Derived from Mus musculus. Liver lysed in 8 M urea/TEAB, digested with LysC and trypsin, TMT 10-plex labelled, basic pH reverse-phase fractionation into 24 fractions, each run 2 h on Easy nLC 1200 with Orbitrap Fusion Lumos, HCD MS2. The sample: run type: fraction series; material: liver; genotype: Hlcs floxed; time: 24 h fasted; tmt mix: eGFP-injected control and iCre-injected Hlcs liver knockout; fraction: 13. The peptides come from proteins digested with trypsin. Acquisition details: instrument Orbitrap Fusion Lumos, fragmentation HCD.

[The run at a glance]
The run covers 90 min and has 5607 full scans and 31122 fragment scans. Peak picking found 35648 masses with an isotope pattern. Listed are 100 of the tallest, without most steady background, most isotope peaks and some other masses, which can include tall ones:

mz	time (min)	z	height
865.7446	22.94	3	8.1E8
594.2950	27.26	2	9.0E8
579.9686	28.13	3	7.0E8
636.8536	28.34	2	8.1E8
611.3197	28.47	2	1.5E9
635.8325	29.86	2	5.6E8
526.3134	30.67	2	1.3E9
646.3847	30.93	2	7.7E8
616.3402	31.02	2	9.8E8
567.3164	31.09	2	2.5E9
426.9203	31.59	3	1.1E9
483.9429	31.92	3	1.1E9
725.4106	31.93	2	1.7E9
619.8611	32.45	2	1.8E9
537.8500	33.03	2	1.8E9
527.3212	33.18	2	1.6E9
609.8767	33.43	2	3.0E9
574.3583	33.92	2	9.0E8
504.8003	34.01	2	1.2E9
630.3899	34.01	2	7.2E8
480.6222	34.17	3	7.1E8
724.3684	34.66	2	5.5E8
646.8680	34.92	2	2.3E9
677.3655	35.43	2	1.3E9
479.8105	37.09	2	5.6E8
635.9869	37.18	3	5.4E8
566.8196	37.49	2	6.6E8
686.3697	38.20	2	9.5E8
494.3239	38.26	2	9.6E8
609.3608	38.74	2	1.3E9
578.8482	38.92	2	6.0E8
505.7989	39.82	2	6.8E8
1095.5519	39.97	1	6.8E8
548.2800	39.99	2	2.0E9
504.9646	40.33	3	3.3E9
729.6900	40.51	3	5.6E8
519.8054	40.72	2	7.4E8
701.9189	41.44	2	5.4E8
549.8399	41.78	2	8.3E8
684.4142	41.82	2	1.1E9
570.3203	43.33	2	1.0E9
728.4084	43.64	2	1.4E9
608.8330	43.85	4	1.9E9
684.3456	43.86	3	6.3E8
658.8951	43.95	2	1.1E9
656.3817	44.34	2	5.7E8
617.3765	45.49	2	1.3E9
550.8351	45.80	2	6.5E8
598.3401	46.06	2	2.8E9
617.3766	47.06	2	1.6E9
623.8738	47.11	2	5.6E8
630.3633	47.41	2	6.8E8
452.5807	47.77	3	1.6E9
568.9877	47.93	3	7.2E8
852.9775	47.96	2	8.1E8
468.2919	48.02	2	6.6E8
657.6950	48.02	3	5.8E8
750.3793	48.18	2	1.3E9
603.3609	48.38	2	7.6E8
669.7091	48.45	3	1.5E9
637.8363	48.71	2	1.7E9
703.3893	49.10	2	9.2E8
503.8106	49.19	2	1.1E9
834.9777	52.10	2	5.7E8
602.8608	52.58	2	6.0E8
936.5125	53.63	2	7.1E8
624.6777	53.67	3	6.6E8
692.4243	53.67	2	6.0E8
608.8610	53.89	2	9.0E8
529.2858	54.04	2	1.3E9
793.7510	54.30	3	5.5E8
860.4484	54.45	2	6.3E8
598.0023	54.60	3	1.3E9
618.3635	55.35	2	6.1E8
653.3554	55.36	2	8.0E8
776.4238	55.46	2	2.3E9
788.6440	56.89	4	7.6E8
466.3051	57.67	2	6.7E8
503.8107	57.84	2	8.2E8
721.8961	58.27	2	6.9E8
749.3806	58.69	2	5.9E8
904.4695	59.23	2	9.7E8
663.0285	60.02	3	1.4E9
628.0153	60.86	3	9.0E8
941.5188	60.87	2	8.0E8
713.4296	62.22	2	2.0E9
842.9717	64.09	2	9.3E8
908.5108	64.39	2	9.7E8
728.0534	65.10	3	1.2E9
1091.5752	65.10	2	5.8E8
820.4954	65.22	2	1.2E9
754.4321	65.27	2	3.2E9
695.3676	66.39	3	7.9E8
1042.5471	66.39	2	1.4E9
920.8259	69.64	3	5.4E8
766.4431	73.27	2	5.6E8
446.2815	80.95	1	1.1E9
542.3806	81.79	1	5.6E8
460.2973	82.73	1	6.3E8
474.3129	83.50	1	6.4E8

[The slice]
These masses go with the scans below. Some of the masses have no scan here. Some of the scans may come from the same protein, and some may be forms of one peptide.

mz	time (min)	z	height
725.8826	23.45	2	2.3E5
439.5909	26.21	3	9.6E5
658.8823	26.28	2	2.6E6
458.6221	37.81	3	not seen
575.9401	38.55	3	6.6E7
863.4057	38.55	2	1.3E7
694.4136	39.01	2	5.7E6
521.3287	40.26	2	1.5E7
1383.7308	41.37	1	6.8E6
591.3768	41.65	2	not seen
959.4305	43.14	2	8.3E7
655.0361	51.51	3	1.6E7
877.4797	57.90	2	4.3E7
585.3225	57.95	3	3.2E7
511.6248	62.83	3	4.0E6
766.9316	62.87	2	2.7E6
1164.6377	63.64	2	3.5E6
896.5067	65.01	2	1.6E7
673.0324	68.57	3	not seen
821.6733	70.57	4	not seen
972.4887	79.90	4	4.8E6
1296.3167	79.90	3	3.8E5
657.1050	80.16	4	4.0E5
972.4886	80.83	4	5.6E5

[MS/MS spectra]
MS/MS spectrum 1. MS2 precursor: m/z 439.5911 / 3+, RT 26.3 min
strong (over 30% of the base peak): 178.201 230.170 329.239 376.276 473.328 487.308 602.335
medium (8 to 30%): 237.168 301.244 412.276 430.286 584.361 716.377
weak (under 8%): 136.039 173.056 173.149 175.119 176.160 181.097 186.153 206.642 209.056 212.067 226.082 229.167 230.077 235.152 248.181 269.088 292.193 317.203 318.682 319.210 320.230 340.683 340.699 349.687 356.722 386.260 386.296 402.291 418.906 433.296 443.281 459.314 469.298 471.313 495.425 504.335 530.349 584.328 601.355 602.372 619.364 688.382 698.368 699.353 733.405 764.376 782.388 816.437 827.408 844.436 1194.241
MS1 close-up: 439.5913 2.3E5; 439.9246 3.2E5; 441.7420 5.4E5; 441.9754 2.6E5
Identified fragments: {"y(1) +K(+229.16)": 376.276, "y(2) +P": 473.328, "y(2)^2": 237.168, "b(1) +(+229.16)-V": 329.239, "b(2) +T": 430.286, "b(3) +G": 487.308, "b(4) +D": 602.335, "b(5) +N": 716.377, "b(6) +Q": 844.436, "y(3)-NH3": 584.361, "b(2)-H2O": 412.276, "b(3)-H2O": 469.298, "b(4)-H2O": 584.328, "b(5)-H2O": 698.368, "b(5)-NH3": 699.353, "b(6)-NH3": 827.408, "a(1)": 301.244, "a(2)": 402.291, "a(3)": 459.314, "a(5)": 688.382, "a(6)": 816.437, "int(GD)": 173.056, "int(DN)": 230.077, "whole tag": 230.170}
Sequence: (+229.16)-VTGDNQPK(+229.16)
Confidence in the match: 99%
From: Signal recognition particle subunit SRP72 (Srp72, F8VQC1)

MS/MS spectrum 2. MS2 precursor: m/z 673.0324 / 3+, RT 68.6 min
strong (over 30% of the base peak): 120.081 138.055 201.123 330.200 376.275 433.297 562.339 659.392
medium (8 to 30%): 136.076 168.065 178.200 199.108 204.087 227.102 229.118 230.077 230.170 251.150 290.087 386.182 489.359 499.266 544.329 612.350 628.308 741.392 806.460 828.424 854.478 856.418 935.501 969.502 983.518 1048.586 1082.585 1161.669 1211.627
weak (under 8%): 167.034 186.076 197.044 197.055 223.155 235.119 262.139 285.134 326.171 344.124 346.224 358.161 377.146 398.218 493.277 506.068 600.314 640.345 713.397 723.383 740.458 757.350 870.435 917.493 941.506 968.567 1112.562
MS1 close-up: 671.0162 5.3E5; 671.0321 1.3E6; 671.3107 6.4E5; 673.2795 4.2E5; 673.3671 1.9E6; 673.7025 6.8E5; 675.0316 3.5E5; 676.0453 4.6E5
Identified fragments: {"y(1) +K(+229.16)": 376.275, "y(2) +G": 433.297, "y(3) +E": 562.339, "y(4) +P": 659.392, "y(4)^2": 330.200, "y(5) +F": 806.460, "y(6) +E": 935.501, "y(7) +L": 1048.586, "y(8) +L": 1161.669, "b(2) +VE": 229.118, "b(3) +E": 358.161, "b(7)": 856.418, "b(8) +L": 969.502, "b(9) +L": 1082.585, "b(10) +E": 1211.627, "y(3)-H2O": 544.329, "y(6)-H2O": 917.493, "a(2)": 201.123, "a(7)": 828.424, "a(8)": 941.506, "int(PE-CO)": 199.108, "int(HL-CO)": 223.155, "int(PE)": 227.102, "int(HL)": 251.150, "int(FH)": 285.134, "int(TFH)": 386.182, "int(FHL)": 398.218, "int(HLLE)": 493.277, "int(LTFH)": 499.266, "immonium F": 120.081, "whole tag": 230.170}
Sequence: VEELTFHLLEFPEGK(+229.16)
Confidence in the match: 99%
From: Calcium-independent phospholipase A2-gamma (Pnpla8, Q8K1N1)

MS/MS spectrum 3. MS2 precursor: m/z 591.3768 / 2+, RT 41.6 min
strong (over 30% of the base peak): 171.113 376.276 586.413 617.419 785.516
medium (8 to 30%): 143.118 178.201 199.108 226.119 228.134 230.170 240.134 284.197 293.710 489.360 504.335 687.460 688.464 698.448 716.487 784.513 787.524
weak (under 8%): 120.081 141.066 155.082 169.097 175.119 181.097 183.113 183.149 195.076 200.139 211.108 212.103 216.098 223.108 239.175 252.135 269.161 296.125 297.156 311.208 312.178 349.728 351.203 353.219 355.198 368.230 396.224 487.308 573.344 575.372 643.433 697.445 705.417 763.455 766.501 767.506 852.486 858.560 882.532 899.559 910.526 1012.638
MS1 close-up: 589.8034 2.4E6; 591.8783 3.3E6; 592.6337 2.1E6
Identified fragments: {"y(1) +K(+229.16)": 376.276, "y(2) +I": 489.360, "y(3) +P": 586.413, "y(4) +T": 687.460, "y(5) +P": 784.513, "b(2) +AV": 171.113, "b(3) +L": 284.197, "y(5)-H2O": 766.501, "a(2)": 143.118, "int(PT-H2O)": 181.097, "int(PT)": 199.108, "int(LN-CO)": 200.139, "int(NP)": 212.103, "int(LN)": 228.134, "whole tag": 230.170}
Sequence: AVLNPTPIK(+229.16)
Confidence in the match: 99%
From: Rho-related GTP-binding protein RhoG (Rhog, P84096)

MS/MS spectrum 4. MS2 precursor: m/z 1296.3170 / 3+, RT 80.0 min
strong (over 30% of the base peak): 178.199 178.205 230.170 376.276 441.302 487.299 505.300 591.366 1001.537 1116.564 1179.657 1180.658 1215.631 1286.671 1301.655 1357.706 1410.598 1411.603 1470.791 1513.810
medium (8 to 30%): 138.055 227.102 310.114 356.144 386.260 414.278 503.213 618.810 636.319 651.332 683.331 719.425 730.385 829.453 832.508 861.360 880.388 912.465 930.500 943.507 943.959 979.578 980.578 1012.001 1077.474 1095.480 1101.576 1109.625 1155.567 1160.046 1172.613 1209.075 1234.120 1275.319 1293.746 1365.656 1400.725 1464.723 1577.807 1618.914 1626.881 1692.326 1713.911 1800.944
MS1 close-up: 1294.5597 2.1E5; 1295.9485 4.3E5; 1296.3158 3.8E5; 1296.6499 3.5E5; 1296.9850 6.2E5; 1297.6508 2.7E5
Identified fragments: {"y(5)": 487.299, "y(7) +NE": 730.385, "y(8) +V": 829.453, "y(9) +T": 930.500, "y(10) +A": 1001.537, "y(11) +D": 1116.564, "y(12) +V": 1215.631, "y(13) +A": 1286.671, "y(14) +A": 1357.706, "y(15) +L": 1470.791, "y(17) +GV": 1626.881, "y(18) +S": 1713.911, "y(19) +S": 1800.944, "y(24)^2": 1155.567, "b(2) +M(+15.99)K(+229.16)": 505.300, "b(9)^2": 618.810, "b(10) +E": 1365.656, "b(10)^2": 683.331, "b(11) +V": 1464.723, "b(12) +L": 1577.807, "b(15)^2 +HGD": 943.959, "b(21)^2": 1209.075, "b(2)-CH4SO": 441.302, "b(6)-CH4SO": 943.507, "b(8)-CH4SO": 1101.576, "b(9)-CH4SO": 1172.613, "b(10)-CH4SO": 1301.655, "b(11)-CH4SO": 1400.725, "b(12)-CH4SO": 1513.810, "int(PE)": 227.102, "int(HGD)": 310.114, "int(PEFE)": 503.213, "whole tag": 230.170}
Sequence: M(+15.99)K(+229.16)PEFESAAEVLHGDAESSGVLAAVDATVNEALAGR
Confidence in the match: 99%
From: Protein disulfide-isomerase A5 (Pdia5, Q921X9)

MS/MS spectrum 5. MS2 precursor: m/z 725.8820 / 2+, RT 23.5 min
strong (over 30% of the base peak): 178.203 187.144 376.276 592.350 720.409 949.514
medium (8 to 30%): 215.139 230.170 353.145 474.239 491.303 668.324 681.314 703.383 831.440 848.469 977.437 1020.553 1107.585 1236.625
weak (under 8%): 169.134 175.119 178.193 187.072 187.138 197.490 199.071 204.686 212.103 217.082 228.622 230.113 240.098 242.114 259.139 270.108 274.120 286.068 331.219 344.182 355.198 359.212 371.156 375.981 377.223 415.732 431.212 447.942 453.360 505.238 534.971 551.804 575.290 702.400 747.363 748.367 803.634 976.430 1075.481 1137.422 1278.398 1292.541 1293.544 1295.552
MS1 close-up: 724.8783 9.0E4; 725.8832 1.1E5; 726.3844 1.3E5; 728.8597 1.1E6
Identified fragments: {"y(1) +K(+229.16)": 376.276, "y(2) +D": 491.303, "y(3) +T": 592.350, "y(4) +Q": 720.409, "y(5) +Q": 848.469, "y(6) +T": 949.514, "y(7) +A": 1020.553, "y(8) +S": 1107.585, "y(9) +E": 1236.625, "b(2) +TI": 215.139, "b(3) +E": 344.182, "b(4) +S": 431.212, "b(10)": 1075.481, "y(4)-H2O": 702.400, "y(4)-NH3": 703.383, "y(5)-NH3": 831.440, "y(5)-H2O^2": 415.732, "a(2)": 187.144, "int(ES-H2O)": 199.071, "int(TQ-H2O)": 212.103, "int(ES)": 217.082, "int(TQ)": 230.113, "whole tag": 230.170}
Sequence: TIESATQQTDK(+229.16)
Confidence in the match: 99%
From: Signal recognition particle subunit SRP72 (Srp72, F8VQC1)

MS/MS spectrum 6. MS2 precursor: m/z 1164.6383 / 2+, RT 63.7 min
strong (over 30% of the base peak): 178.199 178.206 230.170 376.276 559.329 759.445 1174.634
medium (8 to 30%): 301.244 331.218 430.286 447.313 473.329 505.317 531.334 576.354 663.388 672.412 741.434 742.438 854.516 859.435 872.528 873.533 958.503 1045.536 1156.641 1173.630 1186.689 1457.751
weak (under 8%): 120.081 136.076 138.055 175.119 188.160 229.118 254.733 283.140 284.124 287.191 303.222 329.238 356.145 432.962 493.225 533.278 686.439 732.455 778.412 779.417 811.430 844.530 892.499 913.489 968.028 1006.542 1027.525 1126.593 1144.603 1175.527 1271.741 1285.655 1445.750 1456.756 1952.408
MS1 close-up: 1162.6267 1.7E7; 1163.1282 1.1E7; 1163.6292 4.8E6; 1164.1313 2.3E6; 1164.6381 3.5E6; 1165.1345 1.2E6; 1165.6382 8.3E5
Identified fragments: {"y(1) +K(+229.16)": 376.276, "y(2) +A": 447.313, "y(3) +E": 576.354, "y(4) +S": 663.388, "y(5) +D": 778.412, "y(9)": 1173.630, "y(12) +PAD": 1456.756, "b(1) +(+229.16)-T": 331.218, "b(2) +V": 430.286, "b(3) +E": 559.329, "b(4) +L": 672.412, "b(5) +S": 759.445, "b(6) +I": 872.528, "b(5)-H2O": 741.434, "b(6)-H2O": 854.516, "a(1)": 303.222, "a(3)": 531.334, "a(6)": 844.530, "int(PAN)": 283.140, "int(PAD)": 284.124, "whole tag": 230.170, "b(6) 13C": 873.533}
Sequence: (+229.16)-TVELSIPADPANLDSEAK(+229.16)
Confidence in the match: 99%
From: Acetyl-CoA carboxylase 1 (Acaca, Q5SWU9)

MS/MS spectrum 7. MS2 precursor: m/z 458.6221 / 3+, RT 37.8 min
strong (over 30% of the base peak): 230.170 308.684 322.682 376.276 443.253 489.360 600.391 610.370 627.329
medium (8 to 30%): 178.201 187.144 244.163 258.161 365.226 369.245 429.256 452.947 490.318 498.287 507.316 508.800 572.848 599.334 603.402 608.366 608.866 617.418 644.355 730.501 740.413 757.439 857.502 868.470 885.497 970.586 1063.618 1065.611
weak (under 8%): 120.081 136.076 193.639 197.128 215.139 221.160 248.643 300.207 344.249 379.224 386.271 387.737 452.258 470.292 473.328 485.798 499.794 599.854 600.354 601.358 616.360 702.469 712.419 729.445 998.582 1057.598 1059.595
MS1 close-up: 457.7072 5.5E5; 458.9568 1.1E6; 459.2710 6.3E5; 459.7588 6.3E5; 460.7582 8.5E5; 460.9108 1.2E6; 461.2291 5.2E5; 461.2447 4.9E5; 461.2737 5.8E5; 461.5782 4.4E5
Identified fragments: {"y(1) +K(+229.16)": 376.276, "y(2) +L": 489.360, "y(3) +Q": 617.418, "y(4) +I": 730.501, "b(1) +(+229.16)-R": 386.271, "b(1)^2": 193.639, "b(2)^2 +E": 258.161, "b(3) +E": 644.355, "b(3)^2": 322.682, "b(4) +I": 757.439, "b(4)^2": 379.224, "b(5) +Q": 885.497, "b(5)^2": 443.253, "b(6) +L": 998.582, "b(6)^2": 499.794, "y(3)-NH3": 600.391, "b(2)-NH3": 498.287, "b(3)-NH3": 627.329, "b(4)-NH3": 740.413, "b(5)-NH3": 868.470, "a(3)": 616.360, "a(4)": 729.445, "a(5)": 857.502, "a(6)": 970.586, "p-NH3^3": 452.947, "whole tag": 230.170}
Sequence: (+229.16)-REEIQLK(+229.16)
Confidence in the match: 99%
From: Torsin-1B (Tor1b, Q9ER41)

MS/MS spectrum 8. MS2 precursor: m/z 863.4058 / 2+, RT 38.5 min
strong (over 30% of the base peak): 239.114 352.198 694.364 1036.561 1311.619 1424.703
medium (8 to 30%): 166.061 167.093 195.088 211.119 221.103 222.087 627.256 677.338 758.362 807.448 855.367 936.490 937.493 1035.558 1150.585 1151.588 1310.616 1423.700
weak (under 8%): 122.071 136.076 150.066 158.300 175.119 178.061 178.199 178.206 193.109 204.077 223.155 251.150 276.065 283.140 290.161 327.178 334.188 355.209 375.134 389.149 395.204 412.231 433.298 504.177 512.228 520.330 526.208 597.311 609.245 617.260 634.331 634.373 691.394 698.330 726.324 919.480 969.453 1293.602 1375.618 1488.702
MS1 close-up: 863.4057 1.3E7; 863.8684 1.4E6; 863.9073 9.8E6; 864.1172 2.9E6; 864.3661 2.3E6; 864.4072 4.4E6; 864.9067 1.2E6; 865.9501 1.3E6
Identified fragments: {"y(1) +R": 175.119, "y(7)": 758.362, "b(2) +TH": 239.114, "b(3) +L": 352.198, "b(4) +C(+57.02)": 512.228, "b(5) +D": 627.256, "b(6) +V": 726.324, "b(7) +E": 855.367, "y(3)-CH4SO": 355.209, "y(4)-CH4SO": 412.231, "y(6)-CH4SO": 597.311, "y(7)-CH4SO": 694.364, "y(8)-CH4SO": 807.448, "y(9)-CH4SO": 936.490, "y(10)-CH4SO": 1035.558, "y(11)-CH4SO": 1150.585, "y(12)-CH4SO": 1310.616, "y(13)-CH4SO": 1423.700, "b(2)-H2O": 221.103, "b(3)-H2O": 334.188, "b(5)-H2O": 609.245, "a(2)": 211.119, "a(6)": 698.330, "int(PGQ)": 283.140, "int(C(+57.02)DV)": 375.134, "int(LC(+57.02)D)": 389.149, "int(C(+57.02)DVE)": 504.177, "int(HLC(+57.02)D)": 526.208, "y(9)-CH4SO 13C": 937.493}
Sequence: THLC(+57.02)DVEIPGQGPM(+15.99)R
Confidence in the match: 75%
Could also be: THLC(+57.02)DVEIP(+15.99)GQGPMR [20%]
Same sequence; the site is what is uncertain.
From: Deaminated glutathione amidase (Nit1, Q8VDK1)

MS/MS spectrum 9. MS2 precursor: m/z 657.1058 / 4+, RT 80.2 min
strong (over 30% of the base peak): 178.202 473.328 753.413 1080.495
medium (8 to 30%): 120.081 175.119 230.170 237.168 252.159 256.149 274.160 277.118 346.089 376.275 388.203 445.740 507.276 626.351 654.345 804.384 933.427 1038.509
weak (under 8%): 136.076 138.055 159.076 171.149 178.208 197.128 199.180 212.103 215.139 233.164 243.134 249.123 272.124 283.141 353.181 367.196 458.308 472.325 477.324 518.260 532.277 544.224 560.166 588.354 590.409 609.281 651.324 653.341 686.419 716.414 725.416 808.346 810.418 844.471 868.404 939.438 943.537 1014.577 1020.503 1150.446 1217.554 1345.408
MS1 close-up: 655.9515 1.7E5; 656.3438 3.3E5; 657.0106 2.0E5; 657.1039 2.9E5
Identified fragments: {"y(1) +K(+229.16)": 376.275, "y(2) +P": 473.328, "y(2)^2": 237.168, "y(3) +D": 588.354, "y(4) +Q": 716.414, "y(5) +Q": 844.471, "y(6) +V": 943.537, "y(7) +A": 1014.577, "b(2) +LE": 243.134, "b(5) +EGD": 544.224, "b(8) +LPN": 868.404, "b(9) +A": 939.438, "b(10) +V": 1038.509, "b(10)-H2O": 1020.503, "a(2)": 215.139, "int(EAA)": 272.124, "int(PNA)": 283.141, "immonium F": 120.081, "whole tag": 230.170}
Sequence: LEEGDLPNAVLLFEAAVQQDPK(+229.16)
Confidence in the match: 99%
From: Peroxisomal targeting signal 1 receptor (Pex5, O09012)

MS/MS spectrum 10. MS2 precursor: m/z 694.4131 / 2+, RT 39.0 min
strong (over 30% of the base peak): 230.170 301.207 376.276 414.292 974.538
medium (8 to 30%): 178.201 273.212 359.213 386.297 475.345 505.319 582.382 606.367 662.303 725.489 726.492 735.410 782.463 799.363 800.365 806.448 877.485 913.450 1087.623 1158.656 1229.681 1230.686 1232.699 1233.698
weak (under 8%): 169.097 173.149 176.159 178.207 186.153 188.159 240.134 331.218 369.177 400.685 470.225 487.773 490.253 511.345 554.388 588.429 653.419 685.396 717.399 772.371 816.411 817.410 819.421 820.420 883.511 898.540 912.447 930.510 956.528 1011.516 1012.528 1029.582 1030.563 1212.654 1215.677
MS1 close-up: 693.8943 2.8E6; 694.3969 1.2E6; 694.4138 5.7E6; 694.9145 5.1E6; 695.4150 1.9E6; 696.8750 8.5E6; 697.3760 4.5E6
Identified fragments: {"y(1) +K(+229.16)": 376.276, "y(2) +E": 505.319, "y(3) +T": 606.367, "y(4) +E": 735.410, "y(5) +A": 806.448, "y(6) +A": 877.485, "y(7) +P": 974.538, "y(7)^2": 487.773, "y(8) +L": 1087.623, "b(1) +(+229.16)-A": 301.207, "b(2) +L": 414.292, "b(3) +P": 511.345, "b(4) +A": 582.382, "b(5) +A": 653.419, "b(6) +E": 782.463, "b(7) +T": 883.511, "y(4)-H2O": 717.399, "y(7)-H2O": 956.528, "a(1)": 273.212, "a(2)": 386.297, "a(4)": 554.388, "int(PA)": 169.097, "int(PAA)": 240.134, "int(PAAE)": 369.177, "int(PAAET)": 470.225, "whole tag": 230.170}
Sequence: (+229.16)-ALPAAETEK(+229.16)
Confidence in the match: 99%
From: NudC domain-containing protein 3 (Nudcd3, Q8R1N4)
Likely also present: (+229.16)-EMGDHLVK(+229.16), charge 2, m/z 693.89; its peaks: y(2) 475.345, b(2) 490.253, y(3) 588.429, b(4) 662.303, y(4) 725.489, b(5) 799.363, b(6) 912.447, b(7) 1011.516

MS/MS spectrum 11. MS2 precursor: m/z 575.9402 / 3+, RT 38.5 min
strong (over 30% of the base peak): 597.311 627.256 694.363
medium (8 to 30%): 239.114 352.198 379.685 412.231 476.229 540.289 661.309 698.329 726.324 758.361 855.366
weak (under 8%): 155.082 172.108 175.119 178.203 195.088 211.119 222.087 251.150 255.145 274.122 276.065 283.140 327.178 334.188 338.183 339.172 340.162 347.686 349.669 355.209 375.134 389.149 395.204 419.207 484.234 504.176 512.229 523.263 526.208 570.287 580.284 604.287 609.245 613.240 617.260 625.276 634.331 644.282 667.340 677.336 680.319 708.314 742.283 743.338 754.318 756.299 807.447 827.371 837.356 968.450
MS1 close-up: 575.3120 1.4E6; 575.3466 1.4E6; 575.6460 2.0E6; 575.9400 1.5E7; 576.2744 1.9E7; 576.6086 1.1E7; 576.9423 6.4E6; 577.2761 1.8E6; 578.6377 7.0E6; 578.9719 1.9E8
Identified fragments: {"y(1) +R": 175.119, "y(3) +PM(+15.99)": 419.207, "y(4) +G": 476.229, "y(5) +Q": 604.287, "y(6) +G": 661.309, "y(7) +P": 758.361, "y(7)^2": 379.685, "b(2) +TH": 239.114, "b(3) +L": 352.198, "b(4) +C(+57.02)": 512.229, "b(5) +D": 627.256, "b(6) +V": 726.324, "b(7) +E": 855.366, "b(8) +I": 968.450, "y(3)-CH4SO": 355.209, "y(4)-CH4SO": 412.231, "y(5)-CH4SO": 540.289, "y(6)-CH4SO": 597.311, "y(6)-NH3": 644.282, "y(7)-CH4SO": 694.363, "y(7)-CH4SO^2": 347.686, "y(8)-CH4SO": 807.447, "b(3)-H2O": 334.188, "b(5)-H2O": 609.245, "b(6)-H2O": 708.314, "b(7)-H2O": 837.356, "a(2)": 211.119, "a(4)": 484.234, "a(6)": 698.329, "a(7)": 827.371, "int(PG)": 155.082, "int(HL)": 251.150, "int(LC(+57.02))": 274.122, "int(C(+57.02)D)": 276.065, "int(PGQ)": 283.140, "int(PGQG)": 340.162, "int(C(+57.02)DV)": 375.134, "int(LC(+57.02)D)": 389.149, "int(C(+57.02)DVE)": 504.176, "int(HLC(+57.02)D)": 526.208}
Sequence: THLC(+57.02)DVEIPGQGPM(+15.99)R
Confidence in the match: 95%
From: Deaminated glutathione amidase (Nit1, Q8VDK1)

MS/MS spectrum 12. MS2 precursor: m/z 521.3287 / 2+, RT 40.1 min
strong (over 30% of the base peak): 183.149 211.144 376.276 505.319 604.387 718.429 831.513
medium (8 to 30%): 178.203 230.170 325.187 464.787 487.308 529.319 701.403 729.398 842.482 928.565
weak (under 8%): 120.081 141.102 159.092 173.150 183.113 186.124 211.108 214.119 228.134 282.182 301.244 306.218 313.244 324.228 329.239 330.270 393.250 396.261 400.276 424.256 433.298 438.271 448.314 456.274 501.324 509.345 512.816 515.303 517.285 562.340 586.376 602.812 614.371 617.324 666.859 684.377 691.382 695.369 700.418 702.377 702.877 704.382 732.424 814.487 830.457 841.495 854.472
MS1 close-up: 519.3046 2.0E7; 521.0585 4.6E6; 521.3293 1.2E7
Identified fragments: {"y(1) +K(+229.16)": 376.276, "y(2) +E": 505.319, "y(3) +V": 604.387, "y(4) +N": 718.429, "y(5) +L": 831.513, "y(6) +P": 928.565, "y(6)^2": 464.787, "b(2) +IP": 211.144, "b(3) +L": 324.228, "b(4) +N": 438.271, "y(2)-H2O": 487.308, "y(3)-H2O": 586.376, "y(4)-H2O": 700.418, "y(4)-NH3": 701.403, "y(5)-NH3": 814.487, "y(6)-NH3^2": 456.274, "b(3)-H2O": 306.218, "a(2)": 183.149, "p-NH3^2": 512.816, "int(NV-CO)": 186.124, "int(NV)": 214.119, "int(LN)": 228.134, "int(PLN)": 325.187, "int(PLNV)": 424.256, "whole tag": 230.170}
Sequence: IPLNVEK(+229.16)
Confidence in the match: 99%
From: Acetyl-CoA carboxylase 1 (Acaca, Q5SWU9)

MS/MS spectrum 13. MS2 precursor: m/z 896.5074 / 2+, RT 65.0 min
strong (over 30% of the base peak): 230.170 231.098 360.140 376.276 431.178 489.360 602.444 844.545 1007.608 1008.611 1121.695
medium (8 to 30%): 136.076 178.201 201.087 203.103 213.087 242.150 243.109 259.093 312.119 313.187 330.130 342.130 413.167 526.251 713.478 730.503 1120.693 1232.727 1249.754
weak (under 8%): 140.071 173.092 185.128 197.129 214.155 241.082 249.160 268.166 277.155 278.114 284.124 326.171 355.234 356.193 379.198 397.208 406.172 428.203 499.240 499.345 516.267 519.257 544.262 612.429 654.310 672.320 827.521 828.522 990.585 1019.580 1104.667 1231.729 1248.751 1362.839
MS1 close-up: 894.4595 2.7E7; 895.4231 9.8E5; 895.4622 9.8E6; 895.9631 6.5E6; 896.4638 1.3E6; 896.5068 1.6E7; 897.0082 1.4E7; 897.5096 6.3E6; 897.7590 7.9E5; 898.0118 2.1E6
Identified fragments: {"y(1) +K(+229.16)": 376.276, "y(2) +I": 489.360, "y(3) +I": 602.444, "y(4) +Q": 730.503, "y(5) +N": 844.545, "y(6) +Y": 1007.608, "y(7) +L": 1120.693, "y(8) +Q": 1248.751, "b(2) +TE": 231.098, "b(3) +E": 360.140, "b(4) +A": 431.178, "b(5) +L": 544.262, "b(6) +Q": 672.320, "y(4)-NH3": 713.478, "y(5)-NH3": 827.521, "y(6)-NH3": 990.585, "y(8)-NH3": 1231.729, "b(2)-H2O": 213.087, "b(3)-H2O": 342.130, "b(4)-H2O": 413.167, "b(5)-H2O": 526.251, "b(6)-H2O": 654.310, "a(2)": 203.103, "a(5)": 516.267, "int(EA-CO)": 173.092, "int(AL)": 185.128, "int(EA)": 201.087, "int(LQ-CO)": 214.155, "int(EE-H2O)": 241.082, "int(LQ)": 242.150, "int(NQ)": 243.109, "int(LY-CO)": 249.160, "int(EE)": 259.093, "int(LY)": 277.155, "int(YN)": 278.114, "int(EEA-H2O)": 312.119, "int(ALQ)": 313.187, "int(EEA)": 330.130, "int(LQL)": 355.234, "int(NQI)": 356.193, "int(YNQ)": 406.172, "int(QLYN)": 519.257, "immonium Y": 136.076, "whole tag": 230.170}
Sequence: TEEALQLYNQIIK(+229.16)
Confidence in the match: 99%
From: Signal recognition particle subunit SRP72 (Srp72, F8VQC1)

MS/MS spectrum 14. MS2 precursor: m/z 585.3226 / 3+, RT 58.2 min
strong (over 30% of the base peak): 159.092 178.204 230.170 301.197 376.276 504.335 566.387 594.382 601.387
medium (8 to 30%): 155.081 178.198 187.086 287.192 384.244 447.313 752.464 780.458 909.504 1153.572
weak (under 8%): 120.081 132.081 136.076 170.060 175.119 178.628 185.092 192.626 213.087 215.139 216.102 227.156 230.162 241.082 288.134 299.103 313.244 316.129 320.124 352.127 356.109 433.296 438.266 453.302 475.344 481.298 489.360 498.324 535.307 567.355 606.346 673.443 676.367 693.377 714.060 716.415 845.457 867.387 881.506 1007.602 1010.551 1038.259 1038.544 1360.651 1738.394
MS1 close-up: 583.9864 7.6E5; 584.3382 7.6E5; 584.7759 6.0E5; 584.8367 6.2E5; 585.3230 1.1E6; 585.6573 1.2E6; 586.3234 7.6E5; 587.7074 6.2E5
Identified fragments: {"y(1) +K(+229.16)": 376.276, "y(2) +A": 447.313, "y(3) +G": 504.335, "y(4) +P": 601.387, "y(4)^2": 301.197, "y(5) +D": 716.415, "y(6) +E": 845.457, "b(1) +(+229.16)-G": 287.192, "b(2) +P": 384.244, "b(3) +P": 481.298, "b(4) +L": 594.382, "b(5) +W": 780.458, "b(6) +E": 909.504, "b(7) +E": 1038.544, "b(8) +D": 1153.572, "a(3)": 453.302, "a(4)": 566.387, "a(5)": 752.464, "a(6)": 881.506, "a(7)": 1010.551, "int(PG)": 155.081, "int(DP-CO)": 185.092, "int(DP)": 213.087, "int(WE-CO)": 288.134, "int(WE)": 316.129, "immonium W": 159.092, "whole tag": 230.170}
Sequence: (+229.16)-GPPLWEEDPGAK(+229.16)
Confidence in the match: 99%
From: Protein disulfide-isomerase A5 (Pdia5, Q921X9)

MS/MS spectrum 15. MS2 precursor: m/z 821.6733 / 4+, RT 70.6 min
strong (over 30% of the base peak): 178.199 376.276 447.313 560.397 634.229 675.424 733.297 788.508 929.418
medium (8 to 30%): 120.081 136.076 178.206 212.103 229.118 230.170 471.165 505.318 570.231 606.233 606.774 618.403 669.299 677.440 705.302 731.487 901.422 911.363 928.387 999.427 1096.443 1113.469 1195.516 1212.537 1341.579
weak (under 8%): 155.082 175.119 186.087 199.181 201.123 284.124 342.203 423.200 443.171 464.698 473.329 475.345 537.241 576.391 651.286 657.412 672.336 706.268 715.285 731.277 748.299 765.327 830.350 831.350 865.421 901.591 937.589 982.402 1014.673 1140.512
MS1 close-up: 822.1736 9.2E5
Identified fragments: {"y(1) +K(+229.16)": 376.276, "y(2) +A": 447.313, "y(3) +I": 560.397, "y(4) +D": 675.424, "y(5) +L": 788.508, "y(6) +I": 901.591, "y(7) +L": 1014.673, "b(4)": 471.165, "b(5) +Y": 634.229, "b(6) +V": 733.297, "b(7) +P": 830.350, "b(8) +V": 929.418, "b(11) +PGG": 1140.512, "y(4)-H2O": 657.412, "b(2)-CH4SO": 155.082, "b(5)-CH4SO": 570.231, "b(6)-CH4SO": 669.299, "b(6)-H2O": 715.285, "b(8)-CH4SO": 865.421, "a(4)": 443.171, "a(5)": 606.233, "a(6)": 705.302, "a(8)": 901.422, "int(AN)": 186.087, "int(VE-CO)": 201.123, "int(PN)": 212.103, "int(VE)": 229.118, "int(VEL)": 342.203, "int(PGGPN)": 423.200, "int(PGGPNN)": 537.241, "immonium Y": 136.076, "whole tag": 230.170, "b(7) 13C": 831.350}
Sequence: M(+15.99)ADHYVPVPGGPNNNNYANVELILDIAK(+229.16)
Confidence in the match: 85%
From: Acetyl-CoA carboxylase 1 (Acaca, Q5SWU9)

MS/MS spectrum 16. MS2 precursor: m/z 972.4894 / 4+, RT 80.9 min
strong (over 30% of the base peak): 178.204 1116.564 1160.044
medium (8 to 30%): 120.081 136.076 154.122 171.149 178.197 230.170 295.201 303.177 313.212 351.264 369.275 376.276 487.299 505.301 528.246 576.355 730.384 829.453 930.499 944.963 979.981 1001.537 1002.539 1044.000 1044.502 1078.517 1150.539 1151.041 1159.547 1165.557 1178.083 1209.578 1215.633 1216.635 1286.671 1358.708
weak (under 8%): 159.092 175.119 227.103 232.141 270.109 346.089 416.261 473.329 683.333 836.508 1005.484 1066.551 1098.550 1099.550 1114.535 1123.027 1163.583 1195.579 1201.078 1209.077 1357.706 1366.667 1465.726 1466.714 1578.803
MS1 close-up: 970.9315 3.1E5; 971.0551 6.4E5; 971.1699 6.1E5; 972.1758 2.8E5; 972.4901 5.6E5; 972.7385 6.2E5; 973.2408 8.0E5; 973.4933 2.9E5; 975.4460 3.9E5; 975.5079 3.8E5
The same neutral mass as scan 4, at another charge. Shared peaks include that scan's y(7), y(8), y(9), y(10), y(11), y(12), y(13) and y(14).
Identified fragments: {"y(1) +R": 175.119, "y(2) +G": 232.141, "y(3) +A": 303.177, "y(4) +L": 416.261, "y(5) +A": 487.299, "y(7) +NE": 730.384, "y(8) +V": 829.453, "y(9) +T": 930.499, "y(10) +A": 1001.537, "y(11) +D": 1116.564, "y(12) +V": 1215.633, "y(13) +A": 1286.671, "y(14) +A": 1357.706, "b(2) +M(+15.99)K(+229.16)": 505.301, "b(10)^2": 683.333, "b(17)^2": 1044.000, "b(20)^2 +SSG": 1159.547, "b(21)^2 +V": 1209.077, "y(11)-H2O": 1098.550, "b(18)-H2O^2": 1078.517, "b(20)-H2O^2": 1150.539, "immonium F": 120.081, "whole tag": 230.170, "y(10) 13C": 1002.539, "b(17)^2 13C": 1044.502, "y(11)-H2O 13C": 1099.550, "b(20)-H2O^2 13C": 1151.041, "y(14) 13C": 1358.708}
Sequence: M(+15.99)K(+229.16)PEFESAAEVLHGDAESSGVLAAVDATVNEALAGR
Confidence in the match: 99%
From: Protein disulfide-isomerase A5 (Pdia5, Q921X9)

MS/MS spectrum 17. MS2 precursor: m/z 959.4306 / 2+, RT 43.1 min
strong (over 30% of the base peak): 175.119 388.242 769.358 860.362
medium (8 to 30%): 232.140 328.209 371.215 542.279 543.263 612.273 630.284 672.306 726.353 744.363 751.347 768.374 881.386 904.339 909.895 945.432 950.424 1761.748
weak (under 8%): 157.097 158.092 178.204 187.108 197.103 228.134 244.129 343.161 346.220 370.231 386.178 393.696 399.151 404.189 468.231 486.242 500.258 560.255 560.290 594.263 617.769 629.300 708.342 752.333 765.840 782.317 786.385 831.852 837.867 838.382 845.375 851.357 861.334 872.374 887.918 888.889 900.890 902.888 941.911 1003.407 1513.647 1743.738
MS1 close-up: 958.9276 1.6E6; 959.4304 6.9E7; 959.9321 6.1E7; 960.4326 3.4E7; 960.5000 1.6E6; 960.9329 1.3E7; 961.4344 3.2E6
Identified fragments: no ion series assigned
Sequence: no confident match

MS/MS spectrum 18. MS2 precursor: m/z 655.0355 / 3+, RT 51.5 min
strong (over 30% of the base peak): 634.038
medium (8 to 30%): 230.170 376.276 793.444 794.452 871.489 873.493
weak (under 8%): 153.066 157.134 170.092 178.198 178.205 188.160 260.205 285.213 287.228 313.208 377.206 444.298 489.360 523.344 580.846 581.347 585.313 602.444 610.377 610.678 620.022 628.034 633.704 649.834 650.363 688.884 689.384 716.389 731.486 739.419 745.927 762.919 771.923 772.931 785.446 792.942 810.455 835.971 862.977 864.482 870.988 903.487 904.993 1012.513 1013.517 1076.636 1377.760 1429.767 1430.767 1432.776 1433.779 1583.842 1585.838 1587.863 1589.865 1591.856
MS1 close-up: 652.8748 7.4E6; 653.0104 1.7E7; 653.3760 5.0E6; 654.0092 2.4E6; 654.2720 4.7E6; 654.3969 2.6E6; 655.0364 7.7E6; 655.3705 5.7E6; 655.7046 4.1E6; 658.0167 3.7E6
Identified fragments: {"y(1) +K(+229.16)": 376.276, "y(2) +L": 489.360, "y(3) +L": 602.444, "y(4) +E": 731.486, "y(5)^2 +R": 444.298, "y(8)^2 +ASD": 580.846, "y(10)^2 +SE": 688.884, "b(1) +(+229.16)-M(+15.99)": 377.206, "b(3)-CH4SO": 523.344, "b(4)-CH4SO": 610.377, "b(5)-CH4SO": 739.419, "b(6)-CH4SO": 810.455, "b(8)-CH4SO": 1012.513, "p-CH4SO^3": 633.704, "whole tag": 230.170, "y(8)^2 13C": 581.347, "y(10)^2 13C": 689.384, "b(8)-CH4SO 13C": 1013.517}
Sequence: (+229.16)-M(+15.99)PLSEASDRELLK(+229.16)
Confidence in the match: 90%
From: Ribosome-releasing factor 2, mitochondrial (Gfm2, Q8R2Q4)

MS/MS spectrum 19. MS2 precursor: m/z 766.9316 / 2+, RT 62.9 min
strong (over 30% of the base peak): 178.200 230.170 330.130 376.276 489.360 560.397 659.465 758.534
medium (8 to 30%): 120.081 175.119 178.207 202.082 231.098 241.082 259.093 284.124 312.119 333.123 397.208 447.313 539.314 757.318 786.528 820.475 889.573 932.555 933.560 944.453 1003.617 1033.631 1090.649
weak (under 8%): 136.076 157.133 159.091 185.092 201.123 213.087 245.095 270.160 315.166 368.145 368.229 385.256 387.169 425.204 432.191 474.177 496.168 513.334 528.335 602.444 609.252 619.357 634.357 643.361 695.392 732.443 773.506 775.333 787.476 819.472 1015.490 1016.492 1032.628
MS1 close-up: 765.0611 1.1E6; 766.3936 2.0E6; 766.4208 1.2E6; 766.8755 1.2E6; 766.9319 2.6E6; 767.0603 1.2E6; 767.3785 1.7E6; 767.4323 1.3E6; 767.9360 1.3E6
Identified fragments: {"y(1) +K(+229.16)": 376.276, "y(2) +L": 489.360, "y(3) +A": 560.397, "y(4) +V": 659.465, "y(5) +V": 758.534, "y(6) +M": 889.573, "y(7) +N": 1003.617, "y(8) +S": 1090.649, "b(2) +EE": 259.093, "b(3) +A": 330.130, "b(7)": 775.333, "b(2)-H2O": 241.082, "b(3)-H2O": 312.119, "b(4)-H2O": 425.204, "b(7)-H2O": 757.318, "a(2)": 231.098, "int(IS)": 201.123, "int(SN)": 202.082, "int(ISN)": 315.166, "int(SNM)": 333.123, "int(SNMV)": 432.191, "whole tag": 230.170}
Sequence: EEAISNMVVALK(+229.16)
Confidence in the match: 99%
From: Acetyl-CoA carboxylase 1 (Acaca, Q5SWU9) (or a close relative)

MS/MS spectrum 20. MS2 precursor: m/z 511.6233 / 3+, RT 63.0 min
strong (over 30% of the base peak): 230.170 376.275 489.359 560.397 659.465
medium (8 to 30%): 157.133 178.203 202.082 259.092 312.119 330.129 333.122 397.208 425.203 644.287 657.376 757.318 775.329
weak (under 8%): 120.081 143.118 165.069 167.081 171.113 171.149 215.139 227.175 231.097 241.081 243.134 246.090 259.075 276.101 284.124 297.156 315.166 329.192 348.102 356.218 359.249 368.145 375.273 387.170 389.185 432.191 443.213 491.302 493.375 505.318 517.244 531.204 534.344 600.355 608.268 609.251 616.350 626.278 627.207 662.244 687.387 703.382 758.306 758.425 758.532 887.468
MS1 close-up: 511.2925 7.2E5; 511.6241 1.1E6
The same neutral mass as scan 19, in a different charge state and at about the same time. Recurring here: scan 19's b(2), b(3), b(7), y(1), y(2), y(3), y(4) and y(5).
Identified fragments: {"y(1) +K(+229.16)": 376.275, "y(2) +L": 489.359, "y(3) +A": 560.397, "y(4) +V": 659.465, "y(5) +V": 758.532, "b(2) +EE": 259.092, "b(3) +A": 330.129, "b(4) +I": 443.213, "b(6) +SN": 644.287, "b(7) +M": 775.329, "y(1)-NH3": 359.249, "b(2)-H2O": 241.081, "b(3)-H2O": 312.119, "b(4)-H2O": 425.203, "b(6)-H2O": 626.278, "b(7)-H2O": 757.318, "b(7)-NH3": 758.306, "a(2)": 231.097, "int(VA-CO)": 143.118, "int(VA)": 171.113, "int(SN)": 202.082, "int(NM)": 246.090, "int(ISN-H2O)": 297.156, "int(ISN)": 315.166, "int(SNM)": 333.122, "int(SNMV)": 432.191, "whole tag": 230.170}
Sequence: EEAISNMVVALK(+229.16)
Confidence in the match: 99%
From: Acetyl-CoA carboxylase 1 (Acaca, Q5SWU9) (or a close relative)

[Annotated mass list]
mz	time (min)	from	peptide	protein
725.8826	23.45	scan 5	TIESATQQTDK(+229.16)	Srp72
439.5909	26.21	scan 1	(+229.16)-VTGDNQPK(+229.16)	Srp72
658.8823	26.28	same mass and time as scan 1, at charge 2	(+229.16)-VTGDNQPK(+229.16)	Srp72
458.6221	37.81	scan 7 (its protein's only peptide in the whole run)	(+229.16)-REEIQLK(+229.16)	Tor1b (rests on one peptide)
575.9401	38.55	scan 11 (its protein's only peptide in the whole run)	THLC(+57.02)DVEIPGQGPM(+15.99)R	Nit1 (rests on one peptide)
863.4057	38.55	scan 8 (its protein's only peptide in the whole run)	THLC(+57.02)DVEIPGQGPM(+15.99)R (site uncertain)	Nit1 (rests on one peptide)
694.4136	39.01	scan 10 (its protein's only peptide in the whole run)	(+229.16)-ALPAAETEK(+229.16)	Nudcd3 (rests on one peptide)
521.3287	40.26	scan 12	IPLNVEK(+229.16)	Acaca
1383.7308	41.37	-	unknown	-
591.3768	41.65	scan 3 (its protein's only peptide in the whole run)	AVLNPTPIK(+229.16)	Rhog (rests on one peptide)
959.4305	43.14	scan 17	unknown	-
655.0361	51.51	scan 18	(+229.16)-M(+15.99)PLSEASDRELLK(+229.16)	Gfm2
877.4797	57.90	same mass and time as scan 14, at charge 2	(+229.16)-GPPLWEEDPGAK(+229.16)	Pdia5
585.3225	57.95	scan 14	(+229.16)-GPPLWEEDPGAK(+229.16)	Pdia5
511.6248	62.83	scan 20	EEAISNMVVALK(+229.16)	Acaca (or a close relative)
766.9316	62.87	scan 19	EEAISNMVVALK(+229.16)	Acaca (or a close relative)
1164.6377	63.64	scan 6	(+229.16)-TVELSIPADPANLDSEAK(+229.16)	Acaca
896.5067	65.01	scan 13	TEEALQLYNQIIK(+229.16)	Srp72
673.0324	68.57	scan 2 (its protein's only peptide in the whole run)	VEELTFHLLEFPEGK(+229.16)	Pnpla8 (rests on one peptide)
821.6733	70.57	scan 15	M(+15.99)ADHYVPVPGGPNNNNYANVELILDIAK(+229.16)	Acaca
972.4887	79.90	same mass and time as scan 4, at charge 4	M(+15.99)K(+229.16)PEFESAAEVLHGDAESSGVLAAVDATVNEALAGR	Pdia5
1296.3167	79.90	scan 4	M(+15.99)K(+229.16)PEFESAAEVLHGDAESSGVLAAVDATVNEALAGR	Pdia5
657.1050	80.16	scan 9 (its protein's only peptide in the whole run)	LEEGDLPNAVLLFEAAVQQDPK(+229.16)	Pex5 (rests on one peptide)
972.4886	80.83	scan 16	M(+15.99)K(+229.16)PEFESAAEVLHGDAESSGVLAAVDATVNEALAGR	Pdia5

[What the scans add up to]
- Scans 1, 5 and 13: 3 peptides of Signal recognition particle subunit SRP72 (Srp72, F8VQC1). These scans cover residues 100-110, 242-254 and 537-544 of its 671 residues.
- Scans 4, 14 and 16: 2 peptides of Protein disulfide-isomerase A5 (Pdia5, Q921X9). These scans cover residues 138-149 and 309-344 of its 517 residues.
- Scans 6, 12, 15, 19 and 20: 4 peptides of Acetyl-CoA carboxylase 1 (Acaca, Q5SWU9). These scans cover residues 170-197, 567-578, 909-915 and 1991-2008 of its 2345 residues. 1 of the peptides could also come from a close relative.